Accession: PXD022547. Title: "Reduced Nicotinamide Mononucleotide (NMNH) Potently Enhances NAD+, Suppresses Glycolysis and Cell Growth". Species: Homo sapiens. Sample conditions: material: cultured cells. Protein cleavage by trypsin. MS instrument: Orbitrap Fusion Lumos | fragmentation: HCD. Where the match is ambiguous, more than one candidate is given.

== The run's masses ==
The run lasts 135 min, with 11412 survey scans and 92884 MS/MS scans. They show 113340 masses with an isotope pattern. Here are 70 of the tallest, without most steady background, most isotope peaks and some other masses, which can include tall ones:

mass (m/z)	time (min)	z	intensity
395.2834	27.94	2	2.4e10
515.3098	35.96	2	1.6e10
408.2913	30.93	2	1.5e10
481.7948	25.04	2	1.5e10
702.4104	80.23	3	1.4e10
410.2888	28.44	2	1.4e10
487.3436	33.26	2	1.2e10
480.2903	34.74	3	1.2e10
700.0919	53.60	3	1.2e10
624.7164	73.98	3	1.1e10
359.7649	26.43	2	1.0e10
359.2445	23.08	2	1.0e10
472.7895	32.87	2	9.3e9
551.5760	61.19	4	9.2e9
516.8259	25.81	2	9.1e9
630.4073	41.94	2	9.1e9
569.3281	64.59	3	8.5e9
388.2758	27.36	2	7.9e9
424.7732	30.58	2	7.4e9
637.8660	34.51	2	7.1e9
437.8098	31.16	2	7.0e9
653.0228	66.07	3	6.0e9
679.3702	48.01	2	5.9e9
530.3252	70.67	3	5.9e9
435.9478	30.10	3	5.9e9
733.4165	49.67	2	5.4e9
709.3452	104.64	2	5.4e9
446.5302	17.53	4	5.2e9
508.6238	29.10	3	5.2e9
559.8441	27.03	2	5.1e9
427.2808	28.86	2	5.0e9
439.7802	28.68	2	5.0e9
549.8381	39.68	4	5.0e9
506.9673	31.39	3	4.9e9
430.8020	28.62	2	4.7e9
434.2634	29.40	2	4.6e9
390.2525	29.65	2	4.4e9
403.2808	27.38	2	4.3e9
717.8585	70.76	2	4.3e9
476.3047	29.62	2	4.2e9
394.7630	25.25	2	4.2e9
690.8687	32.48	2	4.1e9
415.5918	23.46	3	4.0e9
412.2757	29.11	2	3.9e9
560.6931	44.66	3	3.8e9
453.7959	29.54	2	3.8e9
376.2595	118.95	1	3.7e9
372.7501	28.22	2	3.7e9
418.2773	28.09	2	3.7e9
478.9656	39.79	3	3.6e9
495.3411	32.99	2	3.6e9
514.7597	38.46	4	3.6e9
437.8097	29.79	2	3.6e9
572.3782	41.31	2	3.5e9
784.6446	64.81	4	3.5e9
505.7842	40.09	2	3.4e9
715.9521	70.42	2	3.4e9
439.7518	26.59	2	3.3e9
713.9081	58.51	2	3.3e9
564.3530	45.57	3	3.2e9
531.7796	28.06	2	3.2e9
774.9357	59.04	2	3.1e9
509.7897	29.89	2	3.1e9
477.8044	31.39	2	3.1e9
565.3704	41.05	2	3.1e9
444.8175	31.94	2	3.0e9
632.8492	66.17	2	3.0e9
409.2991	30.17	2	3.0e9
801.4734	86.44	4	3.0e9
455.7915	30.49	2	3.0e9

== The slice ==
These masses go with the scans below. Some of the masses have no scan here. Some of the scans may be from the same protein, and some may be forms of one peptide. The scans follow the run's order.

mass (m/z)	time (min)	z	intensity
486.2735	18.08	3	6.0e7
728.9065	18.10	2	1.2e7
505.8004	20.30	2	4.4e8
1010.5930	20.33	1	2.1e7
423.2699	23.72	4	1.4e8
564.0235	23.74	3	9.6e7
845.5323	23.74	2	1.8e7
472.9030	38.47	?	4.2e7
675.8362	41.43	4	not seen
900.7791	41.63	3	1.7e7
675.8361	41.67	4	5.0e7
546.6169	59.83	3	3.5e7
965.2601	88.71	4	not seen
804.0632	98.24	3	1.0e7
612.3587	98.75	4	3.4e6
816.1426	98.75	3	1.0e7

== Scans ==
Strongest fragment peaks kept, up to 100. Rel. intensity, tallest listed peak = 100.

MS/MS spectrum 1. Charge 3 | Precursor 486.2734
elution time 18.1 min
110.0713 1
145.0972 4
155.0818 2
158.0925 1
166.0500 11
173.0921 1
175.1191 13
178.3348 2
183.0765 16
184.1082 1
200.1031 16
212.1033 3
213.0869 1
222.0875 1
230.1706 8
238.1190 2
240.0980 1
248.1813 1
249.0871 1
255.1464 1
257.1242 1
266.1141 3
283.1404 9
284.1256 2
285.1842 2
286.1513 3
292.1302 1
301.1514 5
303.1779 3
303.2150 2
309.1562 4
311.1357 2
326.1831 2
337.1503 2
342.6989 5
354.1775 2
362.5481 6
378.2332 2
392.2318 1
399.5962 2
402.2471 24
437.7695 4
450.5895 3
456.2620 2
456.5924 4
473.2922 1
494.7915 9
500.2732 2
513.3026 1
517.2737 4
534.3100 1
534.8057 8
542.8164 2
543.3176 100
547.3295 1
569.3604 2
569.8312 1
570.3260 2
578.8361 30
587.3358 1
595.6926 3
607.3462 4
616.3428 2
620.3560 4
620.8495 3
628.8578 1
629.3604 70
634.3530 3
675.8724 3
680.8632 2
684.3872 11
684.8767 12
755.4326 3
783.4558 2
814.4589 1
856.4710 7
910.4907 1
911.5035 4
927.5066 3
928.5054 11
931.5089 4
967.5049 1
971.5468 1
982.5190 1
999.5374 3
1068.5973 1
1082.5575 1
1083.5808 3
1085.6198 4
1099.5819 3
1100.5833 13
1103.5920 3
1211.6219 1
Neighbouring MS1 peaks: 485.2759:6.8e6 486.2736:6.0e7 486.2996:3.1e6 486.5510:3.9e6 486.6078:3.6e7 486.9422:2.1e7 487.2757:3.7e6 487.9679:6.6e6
Best candidate: AQTAPNK(+229.16)DVQR
Certainty: 99%
Next best: none found
Assigned peaks:
145.0972 int. TA-CO
155.0818 int. TA-H2O
158.0925 y1-NH3
173.0921 int. TA
175.1191 y1
183.0765 b2-NH3
184.1082 int. PN-CO
200.1031 b2
212.1033 int. PN
230.1706 whole tag
283.1404 b3-H2O
284.1256 b3-NH3
286.1513 y2-NH3
301.1514 b3
303.1779 y2
354.1775 b4-H2O
402.2471 y3
437.7695 y5^2
473.2922 int. K(+229.16)D
494.7915 y6^2
517.2737 y4
534.3100 y7-H2O^2
534.8057 y7-NH3^2
543.3176 y7^2
569.3604 int. PNK(+229.16)
569.8312 y8-H2O^2
570.3260 y8-NH3^2
578.8361 y8^2
587.3358 int. NK(+229.16)D
620.3560 y9-H2O^2
620.8495 y9-NH3^2
629.3604 y9^2
684.3872 y10-H2O^2
684.8767 y10-NH3^2
783.4558 int. PNK(+229.16)DV
971.5468 y6-NH3
1068.5973 y7-NH3
1085.6198 y7

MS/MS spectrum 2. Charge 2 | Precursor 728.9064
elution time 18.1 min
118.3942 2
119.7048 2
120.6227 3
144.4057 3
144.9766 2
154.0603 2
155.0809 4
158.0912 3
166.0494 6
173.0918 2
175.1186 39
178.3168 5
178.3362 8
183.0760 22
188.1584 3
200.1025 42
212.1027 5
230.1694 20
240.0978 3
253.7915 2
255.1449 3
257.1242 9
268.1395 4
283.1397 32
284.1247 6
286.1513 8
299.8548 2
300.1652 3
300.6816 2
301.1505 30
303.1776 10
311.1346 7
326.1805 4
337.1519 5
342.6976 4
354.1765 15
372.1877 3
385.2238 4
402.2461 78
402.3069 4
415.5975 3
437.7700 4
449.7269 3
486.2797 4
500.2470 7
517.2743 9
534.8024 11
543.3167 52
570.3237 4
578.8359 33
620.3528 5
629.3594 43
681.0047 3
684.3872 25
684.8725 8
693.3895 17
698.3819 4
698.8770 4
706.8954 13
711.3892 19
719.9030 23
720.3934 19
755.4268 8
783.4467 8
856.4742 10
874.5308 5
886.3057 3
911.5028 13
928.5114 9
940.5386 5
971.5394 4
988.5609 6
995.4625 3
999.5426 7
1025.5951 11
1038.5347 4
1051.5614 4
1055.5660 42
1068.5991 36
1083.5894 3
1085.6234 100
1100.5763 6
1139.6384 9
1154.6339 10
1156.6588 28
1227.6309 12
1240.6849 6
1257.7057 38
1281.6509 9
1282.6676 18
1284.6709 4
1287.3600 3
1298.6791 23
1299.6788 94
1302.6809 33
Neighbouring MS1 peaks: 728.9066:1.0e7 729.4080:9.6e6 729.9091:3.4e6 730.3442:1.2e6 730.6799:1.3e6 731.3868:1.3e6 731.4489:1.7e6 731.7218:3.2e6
Same neutral mass as scan 1, at another charge and at about the same time. The peaks in common include that scan's y2, y3, y4, y5^2, y7, y7^2, y8^2 and y9^2.
Best candidate: AQTAPNK(+229.16)DVQR
Certainty: 99%
Next best: none found
Assigned peaks:
155.0809 int. TA-H2O
158.0912 y1-NH3
173.0918 int. TA
175.1186 y1
183.0760 b2-NH3
200.1025 b2
212.1027 int. PN
230.1694 whole tag
283.1397 b3-H2O
284.1247 b3-NH3
286.1513 y2-NH3
301.1505 b3
303.1776 y2
354.1765 b4-H2O
372.1877 b4
385.2238 y3-NH3
402.2461 y3
437.7700 y5^2
486.2797 y6-NH3^2
500.2470 y4-NH3
517.2743 y4
534.8024 y7-NH3^2
543.3167 y7^2
570.3237 y8-NH3^2
578.8359 y8^2
620.3528 y9-H2O^2
629.3594 y9^2
684.3872 y10-H2O^2
684.8725 y10-NH3^2
693.3895 y10^2
719.9030 prec-H2O^2
720.3934 prec-NH3^2
874.5308 y5
940.5386 b7
971.5394 y6-NH3
1038.5347 b8-NH3
1055.5660 b8
1068.5991 y7-NH3
1085.6234 y7
1139.6384 y8-NH3
1154.6339 b9
1156.6588 y8
1240.6849 y9-NH3
1257.7057 y9

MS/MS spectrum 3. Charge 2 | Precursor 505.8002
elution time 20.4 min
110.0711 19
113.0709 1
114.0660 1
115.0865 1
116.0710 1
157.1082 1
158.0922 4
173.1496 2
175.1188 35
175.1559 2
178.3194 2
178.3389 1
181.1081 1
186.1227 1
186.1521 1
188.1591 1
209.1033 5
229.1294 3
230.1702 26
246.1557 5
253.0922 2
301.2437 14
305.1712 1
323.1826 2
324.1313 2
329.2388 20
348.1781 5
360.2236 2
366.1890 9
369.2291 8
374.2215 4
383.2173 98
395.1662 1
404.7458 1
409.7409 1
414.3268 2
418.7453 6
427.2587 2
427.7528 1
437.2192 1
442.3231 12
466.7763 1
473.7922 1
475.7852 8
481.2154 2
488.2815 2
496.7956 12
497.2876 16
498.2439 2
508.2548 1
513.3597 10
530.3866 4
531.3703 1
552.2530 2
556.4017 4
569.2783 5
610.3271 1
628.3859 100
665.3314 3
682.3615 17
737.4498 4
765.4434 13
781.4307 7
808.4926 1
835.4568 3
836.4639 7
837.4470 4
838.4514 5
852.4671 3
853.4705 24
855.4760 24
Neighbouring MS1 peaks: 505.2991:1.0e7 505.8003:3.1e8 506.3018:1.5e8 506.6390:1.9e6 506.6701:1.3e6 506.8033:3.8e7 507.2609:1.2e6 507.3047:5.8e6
Best candidate: (+229.16)-VLADHAR
Certainty: 99%
Next best: none found
Assigned peaks:
110.0711 immonium H
157.1082 y1-H2O
158.0922 y1-NH3
175.1188 y1
181.1081 int. HA-CO
209.1033 int. HA
229.1294 y2-NH3
230.1702 whole tag
246.1557 y2
253.0922 int. DH
301.2437 a1
324.1313 int. ADH
329.2388 b1
366.1890 y3-NH3
374.2215 b5-H2O^2
383.2173 y3
395.1662 int. ADHA
409.7409 b6-H2O^2
414.3268 a2
418.7453 b6^2
442.3231 b2
481.2154 y4-NH3
496.7956 prec-H2O^2
497.2876 prec-NH3^2
498.2439 y4
513.3597 b3
552.2530 y5-NH3
569.2783 y5
628.3859 b4
665.3314 y6-NH3
682.3615 y6
737.4498 a5
765.4434 b5

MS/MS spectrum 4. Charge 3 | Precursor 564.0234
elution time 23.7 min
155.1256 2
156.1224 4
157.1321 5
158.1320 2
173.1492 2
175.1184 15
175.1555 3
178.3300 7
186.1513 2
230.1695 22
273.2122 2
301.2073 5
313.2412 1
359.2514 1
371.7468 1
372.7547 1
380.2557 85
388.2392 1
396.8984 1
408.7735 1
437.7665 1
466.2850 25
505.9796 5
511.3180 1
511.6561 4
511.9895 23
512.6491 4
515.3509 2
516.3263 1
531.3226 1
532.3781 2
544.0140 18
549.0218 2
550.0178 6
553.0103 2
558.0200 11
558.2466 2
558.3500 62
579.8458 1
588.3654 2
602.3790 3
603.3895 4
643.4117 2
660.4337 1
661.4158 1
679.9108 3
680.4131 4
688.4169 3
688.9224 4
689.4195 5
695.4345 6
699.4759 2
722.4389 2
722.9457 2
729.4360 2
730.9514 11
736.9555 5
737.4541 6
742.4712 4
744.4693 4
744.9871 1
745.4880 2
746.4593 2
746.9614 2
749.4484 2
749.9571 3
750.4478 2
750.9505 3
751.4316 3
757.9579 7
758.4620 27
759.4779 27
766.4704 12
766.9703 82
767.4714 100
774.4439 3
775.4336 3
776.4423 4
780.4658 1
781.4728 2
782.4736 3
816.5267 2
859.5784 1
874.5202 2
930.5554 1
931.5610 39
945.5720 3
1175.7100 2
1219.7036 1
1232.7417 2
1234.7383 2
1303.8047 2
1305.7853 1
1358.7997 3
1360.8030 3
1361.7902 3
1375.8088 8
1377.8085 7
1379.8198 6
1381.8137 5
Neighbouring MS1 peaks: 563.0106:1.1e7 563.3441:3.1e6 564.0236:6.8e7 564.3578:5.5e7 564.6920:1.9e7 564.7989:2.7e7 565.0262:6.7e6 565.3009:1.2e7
Best candidate: (+229.16)-ASK(+229.16)ADVQK(+229.16)R
Certainty: 99%
Next best: none found
Assigned peaks:
175.1184 y1
230.1695 whole tag
273.2122 a1
301.2073 b1
371.7468 y4-NH3^2
380.2557 y4^2
388.2392 b2
408.7735 b4^2
437.7665 y5^2
466.2850 b5^2
515.3509 y2-NH3
532.3781 y2
558.0200 prec-H2O^3
558.3500 prec-NH3^3
579.8458 b7^2
643.4117 y3-NH3
660.4337 y3
695.4345 y8^2
742.4712 y4-NH3
745.4880 b3
749.9571 b8-NH3^2
758.4620 b8^2
816.5267 b4
874.5202 y5
931.5610 b5
945.5720 y6

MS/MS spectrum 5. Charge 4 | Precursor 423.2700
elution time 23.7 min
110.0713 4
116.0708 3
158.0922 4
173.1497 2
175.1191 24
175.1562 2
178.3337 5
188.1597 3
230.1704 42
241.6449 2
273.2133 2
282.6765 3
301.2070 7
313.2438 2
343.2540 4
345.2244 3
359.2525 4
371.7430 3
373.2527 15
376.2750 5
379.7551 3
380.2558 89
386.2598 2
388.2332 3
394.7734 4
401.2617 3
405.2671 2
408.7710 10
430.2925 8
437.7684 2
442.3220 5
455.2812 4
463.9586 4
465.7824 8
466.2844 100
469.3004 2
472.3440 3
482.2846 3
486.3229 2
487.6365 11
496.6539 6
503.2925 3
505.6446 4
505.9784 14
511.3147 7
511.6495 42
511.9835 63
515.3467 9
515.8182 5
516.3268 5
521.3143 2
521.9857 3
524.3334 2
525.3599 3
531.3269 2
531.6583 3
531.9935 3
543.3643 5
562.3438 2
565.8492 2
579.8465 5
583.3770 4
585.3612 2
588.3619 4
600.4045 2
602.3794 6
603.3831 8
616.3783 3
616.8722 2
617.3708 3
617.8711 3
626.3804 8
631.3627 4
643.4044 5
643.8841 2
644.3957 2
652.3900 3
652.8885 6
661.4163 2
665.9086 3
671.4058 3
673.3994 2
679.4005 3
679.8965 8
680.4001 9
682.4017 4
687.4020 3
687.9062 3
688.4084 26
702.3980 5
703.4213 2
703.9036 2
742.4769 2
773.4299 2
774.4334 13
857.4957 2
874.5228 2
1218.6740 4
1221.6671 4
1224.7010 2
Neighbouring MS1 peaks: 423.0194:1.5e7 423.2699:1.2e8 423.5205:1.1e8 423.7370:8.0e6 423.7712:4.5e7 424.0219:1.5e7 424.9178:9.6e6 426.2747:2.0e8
Same neutral mass as scan 4, at another charge and at about the same time. The peaks in common include that scan's b1, b4^2, b5^2, b7^2, y1, y4^2, y5 and y5^2.
Best candidate: (+229.16)-ASK(+229.16)ADVQK(+229.16)R
Certainty: 99%
Next best: none found
Assigned peaks:
158.0922 y1-NH3
175.1191 y1
230.1704 whole tag
273.2133 a1
301.2070 b1
371.7430 y4-NH3^2
373.2527 b3^2
380.2558 y4^2
408.7710 b4^2
437.7684 y5^2
463.9586 y8^3
466.2844 b5^2
515.3467 y2-NH3
515.8182 b6^2
579.8465 b7^2
631.3627 int. SK(+229.16)AD
643.4044 y3-NH3
742.4769 y4-NH3
857.4957 y5-NH3
874.5228 y5

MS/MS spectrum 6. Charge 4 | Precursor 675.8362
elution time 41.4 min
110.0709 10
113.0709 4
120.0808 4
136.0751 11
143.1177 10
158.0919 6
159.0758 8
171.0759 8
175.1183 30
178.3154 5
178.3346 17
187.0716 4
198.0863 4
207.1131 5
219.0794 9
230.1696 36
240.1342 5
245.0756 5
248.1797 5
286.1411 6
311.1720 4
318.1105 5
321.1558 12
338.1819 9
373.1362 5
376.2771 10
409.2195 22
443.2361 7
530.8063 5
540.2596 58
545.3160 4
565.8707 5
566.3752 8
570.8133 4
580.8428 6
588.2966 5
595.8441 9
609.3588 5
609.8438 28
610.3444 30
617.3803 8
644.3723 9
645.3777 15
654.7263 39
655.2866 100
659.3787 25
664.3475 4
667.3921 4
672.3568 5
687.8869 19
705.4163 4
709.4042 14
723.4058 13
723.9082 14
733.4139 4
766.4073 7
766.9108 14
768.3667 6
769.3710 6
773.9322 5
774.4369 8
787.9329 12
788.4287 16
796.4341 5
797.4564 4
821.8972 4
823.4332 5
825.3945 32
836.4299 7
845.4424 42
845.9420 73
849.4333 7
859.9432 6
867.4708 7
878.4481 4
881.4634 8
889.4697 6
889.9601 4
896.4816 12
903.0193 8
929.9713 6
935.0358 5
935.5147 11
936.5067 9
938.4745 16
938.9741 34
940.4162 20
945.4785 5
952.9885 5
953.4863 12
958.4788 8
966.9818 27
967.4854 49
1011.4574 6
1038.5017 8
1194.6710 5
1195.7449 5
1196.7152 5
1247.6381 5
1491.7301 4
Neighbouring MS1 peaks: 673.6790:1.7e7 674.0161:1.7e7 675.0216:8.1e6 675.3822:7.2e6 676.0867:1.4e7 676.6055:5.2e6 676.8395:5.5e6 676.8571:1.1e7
Best candidate: GTGARPYTGK(+229.16)VGAEDADGIDMAYR
Certainty: 99%
Next best: none found
Assigned peaks:
136.0751 immonium Y
158.0919 y1-NH3
159.0758 b2
175.1183 y1
187.0716 int. DA
198.0863 b3-H2O
230.1696 whole tag
245.0756 int. ED
286.1411 int. DGI
318.1105 int. DMA
321.1558 y2-NH3
338.1819 y2
373.1362 int. GAED
409.2195 y3
443.2361 b5
540.2596 y4
609.8438 b10^2
610.3444 b10^2 isotope
655.2866 y5
659.3787 b11^2
687.8869 b12^2
723.4058 b13^2
723.9082 b13^2 isotope
768.3667 y6
787.9329 b14^2
788.4287 b14^2 isotope
825.3945 y7
836.4299 b15-H2O^2
845.4424 b15^2
845.9420 b15^2 isotope
938.4745 b17^2
938.9741 b17^2 isotope
940.4162 y8
958.4788 b18-NH3^2
966.9818 b18^2
967.4854 b18^2 isotope
1011.4574 y9

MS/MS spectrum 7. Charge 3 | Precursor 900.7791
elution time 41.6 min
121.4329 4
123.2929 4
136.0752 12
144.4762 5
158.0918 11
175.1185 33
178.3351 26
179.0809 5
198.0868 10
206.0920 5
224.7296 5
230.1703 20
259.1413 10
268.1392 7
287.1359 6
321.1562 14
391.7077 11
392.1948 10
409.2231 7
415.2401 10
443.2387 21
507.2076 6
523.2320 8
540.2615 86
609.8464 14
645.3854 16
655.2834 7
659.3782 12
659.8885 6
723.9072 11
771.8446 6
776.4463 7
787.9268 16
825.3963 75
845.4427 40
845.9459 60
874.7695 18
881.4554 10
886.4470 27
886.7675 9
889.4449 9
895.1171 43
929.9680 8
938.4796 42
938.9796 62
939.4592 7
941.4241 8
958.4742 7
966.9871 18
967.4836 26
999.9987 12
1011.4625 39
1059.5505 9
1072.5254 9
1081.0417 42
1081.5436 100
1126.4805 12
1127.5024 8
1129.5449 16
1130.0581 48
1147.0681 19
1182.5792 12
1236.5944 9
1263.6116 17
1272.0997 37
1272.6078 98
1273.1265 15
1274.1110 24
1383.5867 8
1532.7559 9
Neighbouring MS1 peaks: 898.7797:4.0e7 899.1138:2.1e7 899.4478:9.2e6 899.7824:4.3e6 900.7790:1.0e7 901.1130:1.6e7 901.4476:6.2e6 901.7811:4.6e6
Same neutral mass as scan 6, at another charge and at about the same time. The peaks in common include that scan's b17^2, b18^2, y1, y3, y4, y5, y7 and y9.
Best candidate: GTGARPYTGK(+229.16)VGAEDADGIDMAYR
Certainty: 99%
Next best: none found
Assigned peaks:
136.0752 immonium Y
158.0918 y1-NH3
175.1185 y1
198.0868 b3-H2O
230.1703 whole tag
259.1413 a4
287.1359 b4
321.1562 y2-NH3
392.1948 y3-NH3
409.2231 y3
415.2401 a5
443.2387 b5
523.2320 y4-NH3
540.2615 y4
609.8464 b10^2
655.2834 y5
659.3782 b11^2
776.4463 int. PYTGK(+229.16)
787.9268 b14^2
825.3963 y7
845.4427 b15^2
845.9459 b15^2 isotope
895.1171 prec-NH3^3
929.9680 b17-NH3^2
938.4796 b17^2
938.9796 b17^2 isotope
958.4742 b18-NH3^2
966.9871 b18^2
967.4836 b18^2 isotope
1011.4625 y9
1072.5254 b20-NH3^2
1081.0417 b20^2
1081.5436 b20^2 isotope
1126.4805 y10
1129.5449 y19^2
1263.6116 b23^2
1383.5867 y13

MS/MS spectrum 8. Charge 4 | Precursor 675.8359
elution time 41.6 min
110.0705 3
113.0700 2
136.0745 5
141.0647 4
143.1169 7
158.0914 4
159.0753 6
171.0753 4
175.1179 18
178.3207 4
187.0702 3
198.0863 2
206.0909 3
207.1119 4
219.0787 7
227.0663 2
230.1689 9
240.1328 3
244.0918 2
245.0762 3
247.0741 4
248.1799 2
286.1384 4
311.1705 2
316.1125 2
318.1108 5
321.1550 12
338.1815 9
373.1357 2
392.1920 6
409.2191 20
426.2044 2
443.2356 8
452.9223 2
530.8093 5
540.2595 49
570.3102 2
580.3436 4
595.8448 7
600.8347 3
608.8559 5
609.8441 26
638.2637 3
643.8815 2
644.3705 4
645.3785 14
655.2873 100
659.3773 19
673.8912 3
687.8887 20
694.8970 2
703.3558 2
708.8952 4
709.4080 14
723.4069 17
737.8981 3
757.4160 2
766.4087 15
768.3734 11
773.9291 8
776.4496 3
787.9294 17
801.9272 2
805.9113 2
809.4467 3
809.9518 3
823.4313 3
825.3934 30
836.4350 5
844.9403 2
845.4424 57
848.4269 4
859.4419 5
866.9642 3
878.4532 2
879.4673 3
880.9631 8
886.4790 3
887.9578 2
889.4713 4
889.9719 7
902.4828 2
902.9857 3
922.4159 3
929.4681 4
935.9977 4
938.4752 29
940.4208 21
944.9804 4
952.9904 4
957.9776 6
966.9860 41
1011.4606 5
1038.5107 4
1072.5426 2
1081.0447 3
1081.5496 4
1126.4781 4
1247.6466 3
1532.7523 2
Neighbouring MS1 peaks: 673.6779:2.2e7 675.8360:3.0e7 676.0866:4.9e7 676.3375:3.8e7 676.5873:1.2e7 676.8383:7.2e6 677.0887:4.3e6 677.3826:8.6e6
Same neutral mass as scan 7, in a different charge state and at about the same time. The peaks in common include scan 7's b20^2, y1, y3, y4, y5, y7, y9 and y10.
Best candidate: GTGARPYTGK(+229.16)VGAEDADGIDMAYR
Certainty: 99%
Next best: none found
Assigned peaks:
136.0745 immonium Y
141.0647 b2-H2O
158.0914 y1-NH3
159.0753 b2
175.1179 y1
187.0702 int. DA
198.0863 b3-H2O
219.0787 int. DM-CO
227.0663 int. ED-H2O
230.1689 whole tag
244.0918 int. ADG
245.0762 int. ED
247.0741 int. DM
286.1384 int. DGI
316.1125 int. AED
318.1108 int. DMA
321.1550 y2-NH3
338.1815 y2
373.1357 int. GAED
392.1920 y3-NH3
409.2191 y3
426.2044 b5-NH3
443.2356 b5
540.2595 y4
600.8347 b10-H2O^2
609.8441 b10^2
638.2637 y5-NH3
655.2873 y5
659.3773 b11^2
687.8887 b12^2
703.3558 b7
723.4069 b13^2
768.3734 y6
776.4496 int. PYTGK(+229.16)
787.9294 b14^2
825.3934 y7
836.4350 b15-H2O^2
845.4424 b15^2
880.9631 b16^2
922.4159 y8-H2O
929.4681 b17-H2O^2
938.4752 b17^2
940.4208 y8
957.9776 b18-H2O^2
966.9860 b18^2
1011.4606 y9
1081.0447 b20^2
1081.5496 b20^2 isotope
1126.4781 y10

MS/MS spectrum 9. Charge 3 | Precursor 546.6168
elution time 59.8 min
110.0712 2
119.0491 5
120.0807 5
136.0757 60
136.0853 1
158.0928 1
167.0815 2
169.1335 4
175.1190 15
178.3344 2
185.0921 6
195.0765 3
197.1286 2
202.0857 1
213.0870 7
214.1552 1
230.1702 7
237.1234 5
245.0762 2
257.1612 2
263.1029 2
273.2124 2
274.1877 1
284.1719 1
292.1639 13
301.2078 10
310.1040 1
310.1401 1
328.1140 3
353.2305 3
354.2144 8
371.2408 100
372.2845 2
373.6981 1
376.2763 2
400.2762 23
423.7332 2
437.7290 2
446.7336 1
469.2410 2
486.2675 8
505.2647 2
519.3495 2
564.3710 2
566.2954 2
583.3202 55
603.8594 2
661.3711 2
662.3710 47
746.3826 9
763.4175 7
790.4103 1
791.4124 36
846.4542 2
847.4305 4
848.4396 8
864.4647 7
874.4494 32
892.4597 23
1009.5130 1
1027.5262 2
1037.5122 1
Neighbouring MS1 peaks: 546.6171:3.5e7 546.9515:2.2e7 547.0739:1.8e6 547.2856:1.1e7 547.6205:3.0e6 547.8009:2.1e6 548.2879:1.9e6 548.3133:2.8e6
Best candidate: (+229.16)-AVFDETYPDPVR
Certainty: 99%
Next best: none found
Assigned peaks:
120.0807 immonium F
136.0757 immonium Y
158.0928 y1-NH3
169.1335 int. PV-CO
175.1190 y1
185.0921 int. PD-CO
197.1286 int. PV
213.0870 int. PD
230.1702 whole tag
245.0762 int. DE
257.1612 y2-NH3
263.1029 int. FD
273.2124 a1
274.1877 y2
292.1639 y5^2
301.2078 b1
310.1401 int. PDP
353.2305 y3-H2O
354.2144 y3-NH3
371.2408 y3
372.2845 a2
373.6981 y6^2
400.2762 b2
469.2410 y4-NH3
486.2675 y4
519.3495 a3
566.2954 y5-NH3
583.3202 y5
662.3710 b4
746.3826 y6
763.4175 a5
791.4124 b5
847.4305 y7
864.4647 a6
874.4494 b6-H2O
892.4597 b6
1037.5122 b7-H2O

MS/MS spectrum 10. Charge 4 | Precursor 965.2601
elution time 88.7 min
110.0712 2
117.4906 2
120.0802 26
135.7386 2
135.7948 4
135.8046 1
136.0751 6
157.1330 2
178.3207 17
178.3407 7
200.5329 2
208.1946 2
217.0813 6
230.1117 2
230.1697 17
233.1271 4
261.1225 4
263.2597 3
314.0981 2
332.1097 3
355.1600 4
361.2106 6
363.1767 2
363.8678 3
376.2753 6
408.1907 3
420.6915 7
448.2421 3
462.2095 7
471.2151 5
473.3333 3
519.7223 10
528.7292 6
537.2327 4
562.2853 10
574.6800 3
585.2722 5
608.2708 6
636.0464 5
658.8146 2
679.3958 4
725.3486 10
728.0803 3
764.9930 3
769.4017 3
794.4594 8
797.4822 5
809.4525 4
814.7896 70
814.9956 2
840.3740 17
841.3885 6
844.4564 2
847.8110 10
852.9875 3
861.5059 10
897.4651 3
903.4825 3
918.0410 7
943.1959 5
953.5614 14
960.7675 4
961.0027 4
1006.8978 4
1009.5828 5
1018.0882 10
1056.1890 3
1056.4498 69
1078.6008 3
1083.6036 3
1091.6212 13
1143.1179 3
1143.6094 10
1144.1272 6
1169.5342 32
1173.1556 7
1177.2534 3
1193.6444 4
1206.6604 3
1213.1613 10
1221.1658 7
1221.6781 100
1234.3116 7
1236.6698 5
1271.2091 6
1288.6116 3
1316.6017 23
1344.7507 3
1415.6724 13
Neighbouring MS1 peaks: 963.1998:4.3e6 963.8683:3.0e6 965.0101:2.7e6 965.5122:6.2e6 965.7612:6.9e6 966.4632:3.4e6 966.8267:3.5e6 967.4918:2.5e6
Best candidate: (+229.16)-MSNYDTDLFVPYFEAIQK(+229.16)GTGARPYTGK(+229.16) with an M+1 precursor
Certainty: 99%
Next best: none found
Assigned peaks:
120.0802 immonium F
136.0751 immonium Y
217.0813 int. DT
230.1117 int. TGA
230.1697 whole tag
233.1271 int. PY-CO
261.1225 int. PY
314.0981 int. DTD-H2O
332.1097 int. DTD
361.2106 b1
376.2753 y1
408.1907 int. PYF
448.2421 b2
537.2327 int. PYFE
562.2853 b3
608.2708 int. PYFEA
636.0464 y14^3
679.3958 y4-H2O
725.3486 b4
728.0803 y16^3
794.4594 y5
797.4822 y11^2
814.7896 y18^3
840.3740 b5
847.8110 y19^3
852.9875 y12-NH3^2
861.5059 y12^2
918.0410 y13^2
953.5614 y14^2
1009.5828 y15-NH3^2
1018.0882 y15^2
1056.4498 b7
1091.6212 y16^2
1169.5342 b8
1173.1556 y17^2
1213.1613 y18-NH3^2
1221.6781 y18^2
1271.2091 y19^2
1288.6116 a9
1316.6017 b9
1344.7507 y20^2
1415.6724 b10

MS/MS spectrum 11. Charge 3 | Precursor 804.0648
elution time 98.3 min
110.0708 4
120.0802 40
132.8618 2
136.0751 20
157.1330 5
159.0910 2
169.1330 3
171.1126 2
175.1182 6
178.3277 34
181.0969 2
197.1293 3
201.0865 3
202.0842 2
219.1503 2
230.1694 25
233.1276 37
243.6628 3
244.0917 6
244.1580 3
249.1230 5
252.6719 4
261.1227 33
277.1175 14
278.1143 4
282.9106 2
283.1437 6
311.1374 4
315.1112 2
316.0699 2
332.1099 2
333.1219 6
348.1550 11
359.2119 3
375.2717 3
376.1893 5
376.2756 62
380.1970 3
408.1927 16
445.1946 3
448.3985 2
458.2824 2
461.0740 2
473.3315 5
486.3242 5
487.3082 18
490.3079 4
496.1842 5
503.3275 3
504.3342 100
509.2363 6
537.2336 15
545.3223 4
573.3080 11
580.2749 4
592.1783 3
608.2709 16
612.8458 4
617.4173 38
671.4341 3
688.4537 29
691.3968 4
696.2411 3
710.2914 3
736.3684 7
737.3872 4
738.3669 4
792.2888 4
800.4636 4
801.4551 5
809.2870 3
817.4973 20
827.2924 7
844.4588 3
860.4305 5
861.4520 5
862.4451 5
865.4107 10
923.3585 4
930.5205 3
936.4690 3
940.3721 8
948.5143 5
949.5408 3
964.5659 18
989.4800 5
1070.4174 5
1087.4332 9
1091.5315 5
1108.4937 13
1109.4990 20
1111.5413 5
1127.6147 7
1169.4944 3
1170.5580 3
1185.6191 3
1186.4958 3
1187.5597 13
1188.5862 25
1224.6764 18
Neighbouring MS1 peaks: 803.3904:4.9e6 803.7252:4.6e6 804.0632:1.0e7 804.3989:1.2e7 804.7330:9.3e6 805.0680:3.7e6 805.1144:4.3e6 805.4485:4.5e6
Best candidate: MSNYDTDLFVPYFEAIQK(+229.16)
Certainty: 99%
Next best: none found
Assigned peaks:
120.0802 immonium F
136.0751 immonium Y
169.1330 int. VP-CO
197.1293 int. VP
201.0865 int. EA
202.0842 int. SN
230.1694 whole tag
233.1276 int. PY-CO
244.1580 y2-NH3^2
249.1230 int. FE-CO
252.6719 y2^2
261.1227 int. PY
277.1175 int. FE
278.1143 int. NY
283.1437 int. YF-CO
311.1374 int. YF
315.1112 b3-H2O
332.1099 int. DTD
333.1219 b3
348.1550 int. FEA
376.1893 int. DLF
376.2756 y1
408.1927 int. PYF
445.1946 int. DTDL
486.3242 y2-H2O
487.3082 y2-NH3
496.1842 b4
504.3342 y2
537.2336 int. PYFE
608.2709 int. PYFEA
612.8458 y8^2
617.4173 y3
671.4341 y4-NH3
688.4537 y4
800.4636 y5-NH3
809.2870 b7-H2O
817.4973 y5
827.2924 b7
940.3721 b8
964.5659 y6
1070.4174 b9-NH3
1087.4332 b9
1127.6147 y7
1169.4944 b10-NH3
1186.4958 b10
1224.6764 y8

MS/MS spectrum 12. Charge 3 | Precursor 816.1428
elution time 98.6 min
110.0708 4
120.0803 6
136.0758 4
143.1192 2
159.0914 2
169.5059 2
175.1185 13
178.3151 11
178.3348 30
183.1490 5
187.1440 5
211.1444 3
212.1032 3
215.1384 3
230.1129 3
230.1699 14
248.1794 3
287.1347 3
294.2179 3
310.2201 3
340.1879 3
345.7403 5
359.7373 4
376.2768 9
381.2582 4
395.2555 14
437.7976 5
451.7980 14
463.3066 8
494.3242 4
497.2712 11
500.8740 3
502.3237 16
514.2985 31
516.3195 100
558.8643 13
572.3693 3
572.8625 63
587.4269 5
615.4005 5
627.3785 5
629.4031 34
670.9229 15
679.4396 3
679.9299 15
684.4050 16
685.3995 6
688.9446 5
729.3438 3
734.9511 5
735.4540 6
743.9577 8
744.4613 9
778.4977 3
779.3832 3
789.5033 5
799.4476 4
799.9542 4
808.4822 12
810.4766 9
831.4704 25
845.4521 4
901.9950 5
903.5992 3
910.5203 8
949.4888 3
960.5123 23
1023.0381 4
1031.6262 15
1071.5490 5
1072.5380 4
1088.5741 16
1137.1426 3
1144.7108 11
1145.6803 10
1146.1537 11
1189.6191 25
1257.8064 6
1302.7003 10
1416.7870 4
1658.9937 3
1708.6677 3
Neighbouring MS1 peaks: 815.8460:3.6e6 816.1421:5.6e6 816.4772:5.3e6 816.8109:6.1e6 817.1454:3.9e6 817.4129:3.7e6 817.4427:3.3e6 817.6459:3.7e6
Best candidate: (+229.16)-K(+229.16)MALELLTQEFGIPIER
Certainty: 99%
Next best: none found
Assigned peaks:
120.0803 immonium F
175.1185 y1
183.1490 int. IP-CO
187.1440 int. LT-CO
211.1444 int. IP
212.1032 int. TQ-H2O
215.1384 int. LT
230.1129 int. TQ
230.1699 whole tag
287.1347 y2-NH3
294.2179 b1^2
340.1879 int. PIE
359.7373 b2^2
395.2555 b3^2
451.7980 b4^2
497.2712 y4-NH3
514.2985 y4
516.3195 b5^2
572.8625 b6^2
587.4269 b1
627.3785 y5
629.4031 b7^2
670.9229 b8-H2O^2
679.9299 b8^2
684.4050 y6
734.9511 b9-H2O^2
735.4540 b9-H2O^2 isotope
743.9577 b9^2
744.4613 b9^2 isotope
789.5033 b3
799.9542 b10-NH3^2
808.4822 b10^2
831.4704 y7
910.5203 b12^2
960.5123 y8
1031.6262 b5
1071.5490 y9-NH3
1088.5741 y9
1144.7108 b6
1189.6191 y10
1257.8064 b7
1302.7003 y11

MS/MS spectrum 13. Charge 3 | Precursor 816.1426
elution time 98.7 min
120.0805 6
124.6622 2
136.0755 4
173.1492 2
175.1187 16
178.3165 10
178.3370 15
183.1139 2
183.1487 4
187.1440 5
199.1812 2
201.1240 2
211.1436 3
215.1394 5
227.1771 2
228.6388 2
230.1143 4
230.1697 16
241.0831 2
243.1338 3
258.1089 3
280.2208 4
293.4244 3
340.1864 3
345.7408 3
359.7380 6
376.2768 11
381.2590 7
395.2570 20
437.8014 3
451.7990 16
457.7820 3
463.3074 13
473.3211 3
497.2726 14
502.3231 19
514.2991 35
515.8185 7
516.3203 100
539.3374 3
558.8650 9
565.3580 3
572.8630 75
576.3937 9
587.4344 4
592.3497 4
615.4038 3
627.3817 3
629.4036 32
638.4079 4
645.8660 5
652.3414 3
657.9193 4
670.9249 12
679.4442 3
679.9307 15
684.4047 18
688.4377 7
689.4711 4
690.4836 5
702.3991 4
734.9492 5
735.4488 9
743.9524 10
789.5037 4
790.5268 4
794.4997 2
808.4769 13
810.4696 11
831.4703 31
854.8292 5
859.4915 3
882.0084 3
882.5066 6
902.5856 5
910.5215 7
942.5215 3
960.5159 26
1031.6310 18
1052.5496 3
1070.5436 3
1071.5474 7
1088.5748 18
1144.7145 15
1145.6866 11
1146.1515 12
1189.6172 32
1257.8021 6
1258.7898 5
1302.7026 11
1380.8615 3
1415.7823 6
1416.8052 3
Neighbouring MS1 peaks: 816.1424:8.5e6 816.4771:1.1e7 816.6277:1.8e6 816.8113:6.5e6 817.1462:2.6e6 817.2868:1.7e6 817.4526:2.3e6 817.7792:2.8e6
Same precursor as scan 12 and at about the same time. Recurring here: scan 12's y4, y5, y6, y7, y8, y9, y10 and y11.
Best candidate: (+229.16)-K(+229.16)MALELLTQEFGIPIER
Certainty: 99%
Next best: none found
Assigned peaks:
120.0805 immonium F
175.1187 y1
183.1487 int. IP-CO
187.1440 int. LT-CO
199.1812 int. LL-CO
211.1436 int. IP
215.1394 int. LT
227.1771 int. LL
230.1143 int. TQ
230.1697 whole tag
243.1338 int. LE
258.1089 int. QE
340.1864 int. PIE
359.7380 b2^2
395.2570 b3^2
451.7990 b4^2
497.2726 y4-NH3
514.2991 y4
516.3203 b5^2
572.8630 b6^2
587.4344 b1
627.3817 y5
629.4036 b7^2
670.9249 b8-H2O^2
679.9307 b8^2
684.4047 y6
690.4836 a2
734.9492 b9-H2O^2
735.4488 b9-NH3^2
743.9524 b9^2
789.5037 b3
808.4769 b10^2
810.4696 prec-NH3^3
831.4703 y7
882.0084 b11^2
882.5066 b11^2 isotope
902.5856 b4
910.5215 b12^2
960.5159 y8
1031.6310 b5
1071.5474 y9-NH3
1088.5748 y9
1144.7145 b6
1189.6172 y10
1257.8021 b7
1302.7026 y11
1415.7823 y12

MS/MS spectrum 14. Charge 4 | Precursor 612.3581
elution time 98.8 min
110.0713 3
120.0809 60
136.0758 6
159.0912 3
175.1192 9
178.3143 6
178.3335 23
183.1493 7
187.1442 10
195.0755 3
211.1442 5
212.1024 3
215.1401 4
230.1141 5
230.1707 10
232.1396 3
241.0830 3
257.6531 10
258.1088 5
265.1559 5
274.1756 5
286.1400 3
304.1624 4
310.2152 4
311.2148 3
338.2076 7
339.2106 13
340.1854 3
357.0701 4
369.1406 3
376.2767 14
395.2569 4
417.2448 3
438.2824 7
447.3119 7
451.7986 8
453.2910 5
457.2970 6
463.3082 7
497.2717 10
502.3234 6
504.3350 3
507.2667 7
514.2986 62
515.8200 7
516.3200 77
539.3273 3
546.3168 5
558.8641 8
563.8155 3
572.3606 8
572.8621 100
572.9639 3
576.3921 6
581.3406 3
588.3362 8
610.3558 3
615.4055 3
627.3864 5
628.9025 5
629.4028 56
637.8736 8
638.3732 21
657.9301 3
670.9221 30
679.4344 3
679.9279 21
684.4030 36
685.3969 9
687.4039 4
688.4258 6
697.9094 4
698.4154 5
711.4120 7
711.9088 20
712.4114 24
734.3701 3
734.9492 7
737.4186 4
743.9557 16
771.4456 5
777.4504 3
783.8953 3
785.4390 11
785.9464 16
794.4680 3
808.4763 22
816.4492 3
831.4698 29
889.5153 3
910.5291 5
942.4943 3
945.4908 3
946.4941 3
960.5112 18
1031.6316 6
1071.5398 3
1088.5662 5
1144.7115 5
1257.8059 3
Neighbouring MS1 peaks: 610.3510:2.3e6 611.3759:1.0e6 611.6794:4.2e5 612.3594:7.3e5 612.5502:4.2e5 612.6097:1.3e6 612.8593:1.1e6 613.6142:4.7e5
The same neutral mass as scan 13, at another charge and at about the same time. Shared peaks include that scan's b12^2, y1, y4, y5, y6, y7, y8 and y9.
Best candidate: (+229.16)-K(+229.16)MALELLTQEFGIPIER
Certainty: 99%
Next best: none found
Assigned peaks:
120.0809 immonium F
175.1192 y1
183.1493 int. IP-CO
187.1442 int. LT-CO
211.1442 int. IP
212.1024 int. TQ-H2O
215.1401 int. LT
230.1141 int. TQ
230.1707 whole tag
257.6531 y4^2
258.1088 int. QE
304.1624 y2
340.1854 int. PIE
395.2569 b3^2
417.2448 y3
451.7986 b4^2
497.2717 y4-NH3
514.2986 y4
516.3200 b5^2
572.8621 b6^2
610.3558 y5-NH3
627.3864 y5
629.4028 b7^2
670.9221 b8-H2O^2
679.9279 b8^2
684.4030 y6
734.9492 b9-H2O^2
743.9557 b9^2
808.4763 b10^2
831.4698 y7
910.5291 b12^2
942.4943 y8-H2O
960.5112 y8
1031.6316 b5
1071.5398 y9-NH3
1088.5662 y9
1144.7115 b6
1257.8059 b7

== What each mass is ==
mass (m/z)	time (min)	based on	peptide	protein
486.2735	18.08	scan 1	AQTAPNK(+229.16)DVQR	AARS1
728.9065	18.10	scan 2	AQTAPNK(+229.16)DVQR	AARS1
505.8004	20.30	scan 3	(+229.16)-VLADHAR	AARS1
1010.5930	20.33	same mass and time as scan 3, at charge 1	(+229.16)-VLADHAR	AARS1
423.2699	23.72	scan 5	(+229.16)-ASK(+229.16)ADVQK(+229.16)R	AARS1
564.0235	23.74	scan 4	(+229.16)-ASK(+229.16)ADVQK(+229.16)R	AARS1
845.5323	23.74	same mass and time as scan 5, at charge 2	(+229.16)-ASK(+229.16)ADVQK(+229.16)R	AARS1
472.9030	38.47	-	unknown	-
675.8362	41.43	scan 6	GTGARPYTGK(+229.16)VGAEDADGIDMAYR	AARS1
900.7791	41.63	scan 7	GTGARPYTGK(+229.16)VGAEDADGIDMAYR	AARS1
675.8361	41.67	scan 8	GTGARPYTGK(+229.16)VGAEDADGIDMAYR	AARS1
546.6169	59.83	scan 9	(+229.16)-AVFDETYPDPVR	AARS1
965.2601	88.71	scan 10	(+229.16)-MSNYDTDLFVPYFEAIQK(+229.16)GTGARPYTGK(+229.16) with an M+1 precursor	AARS1
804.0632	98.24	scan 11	MSNYDTDLFVPYFEAIQK(+229.16)	AARS1
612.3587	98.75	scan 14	(+229.16)-K(+229.16)MALELLTQEFGIPIER	AARS1
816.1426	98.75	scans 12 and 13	(+229.16)-K(+229.16)MALELLTQEFGIPIER	AARS1

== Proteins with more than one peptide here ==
- Scans 1, 2, 3, 4, 5, 6, 7, 8, 9, 10, 11, 12, 13 and 14: 8 peptides of Alanine--tRNA ligase, cytoplasmic (AARS1, P49588). These scans cover residues 116-132, 255-303, 684-695, 783-793 and 832-840 of its 968 residues.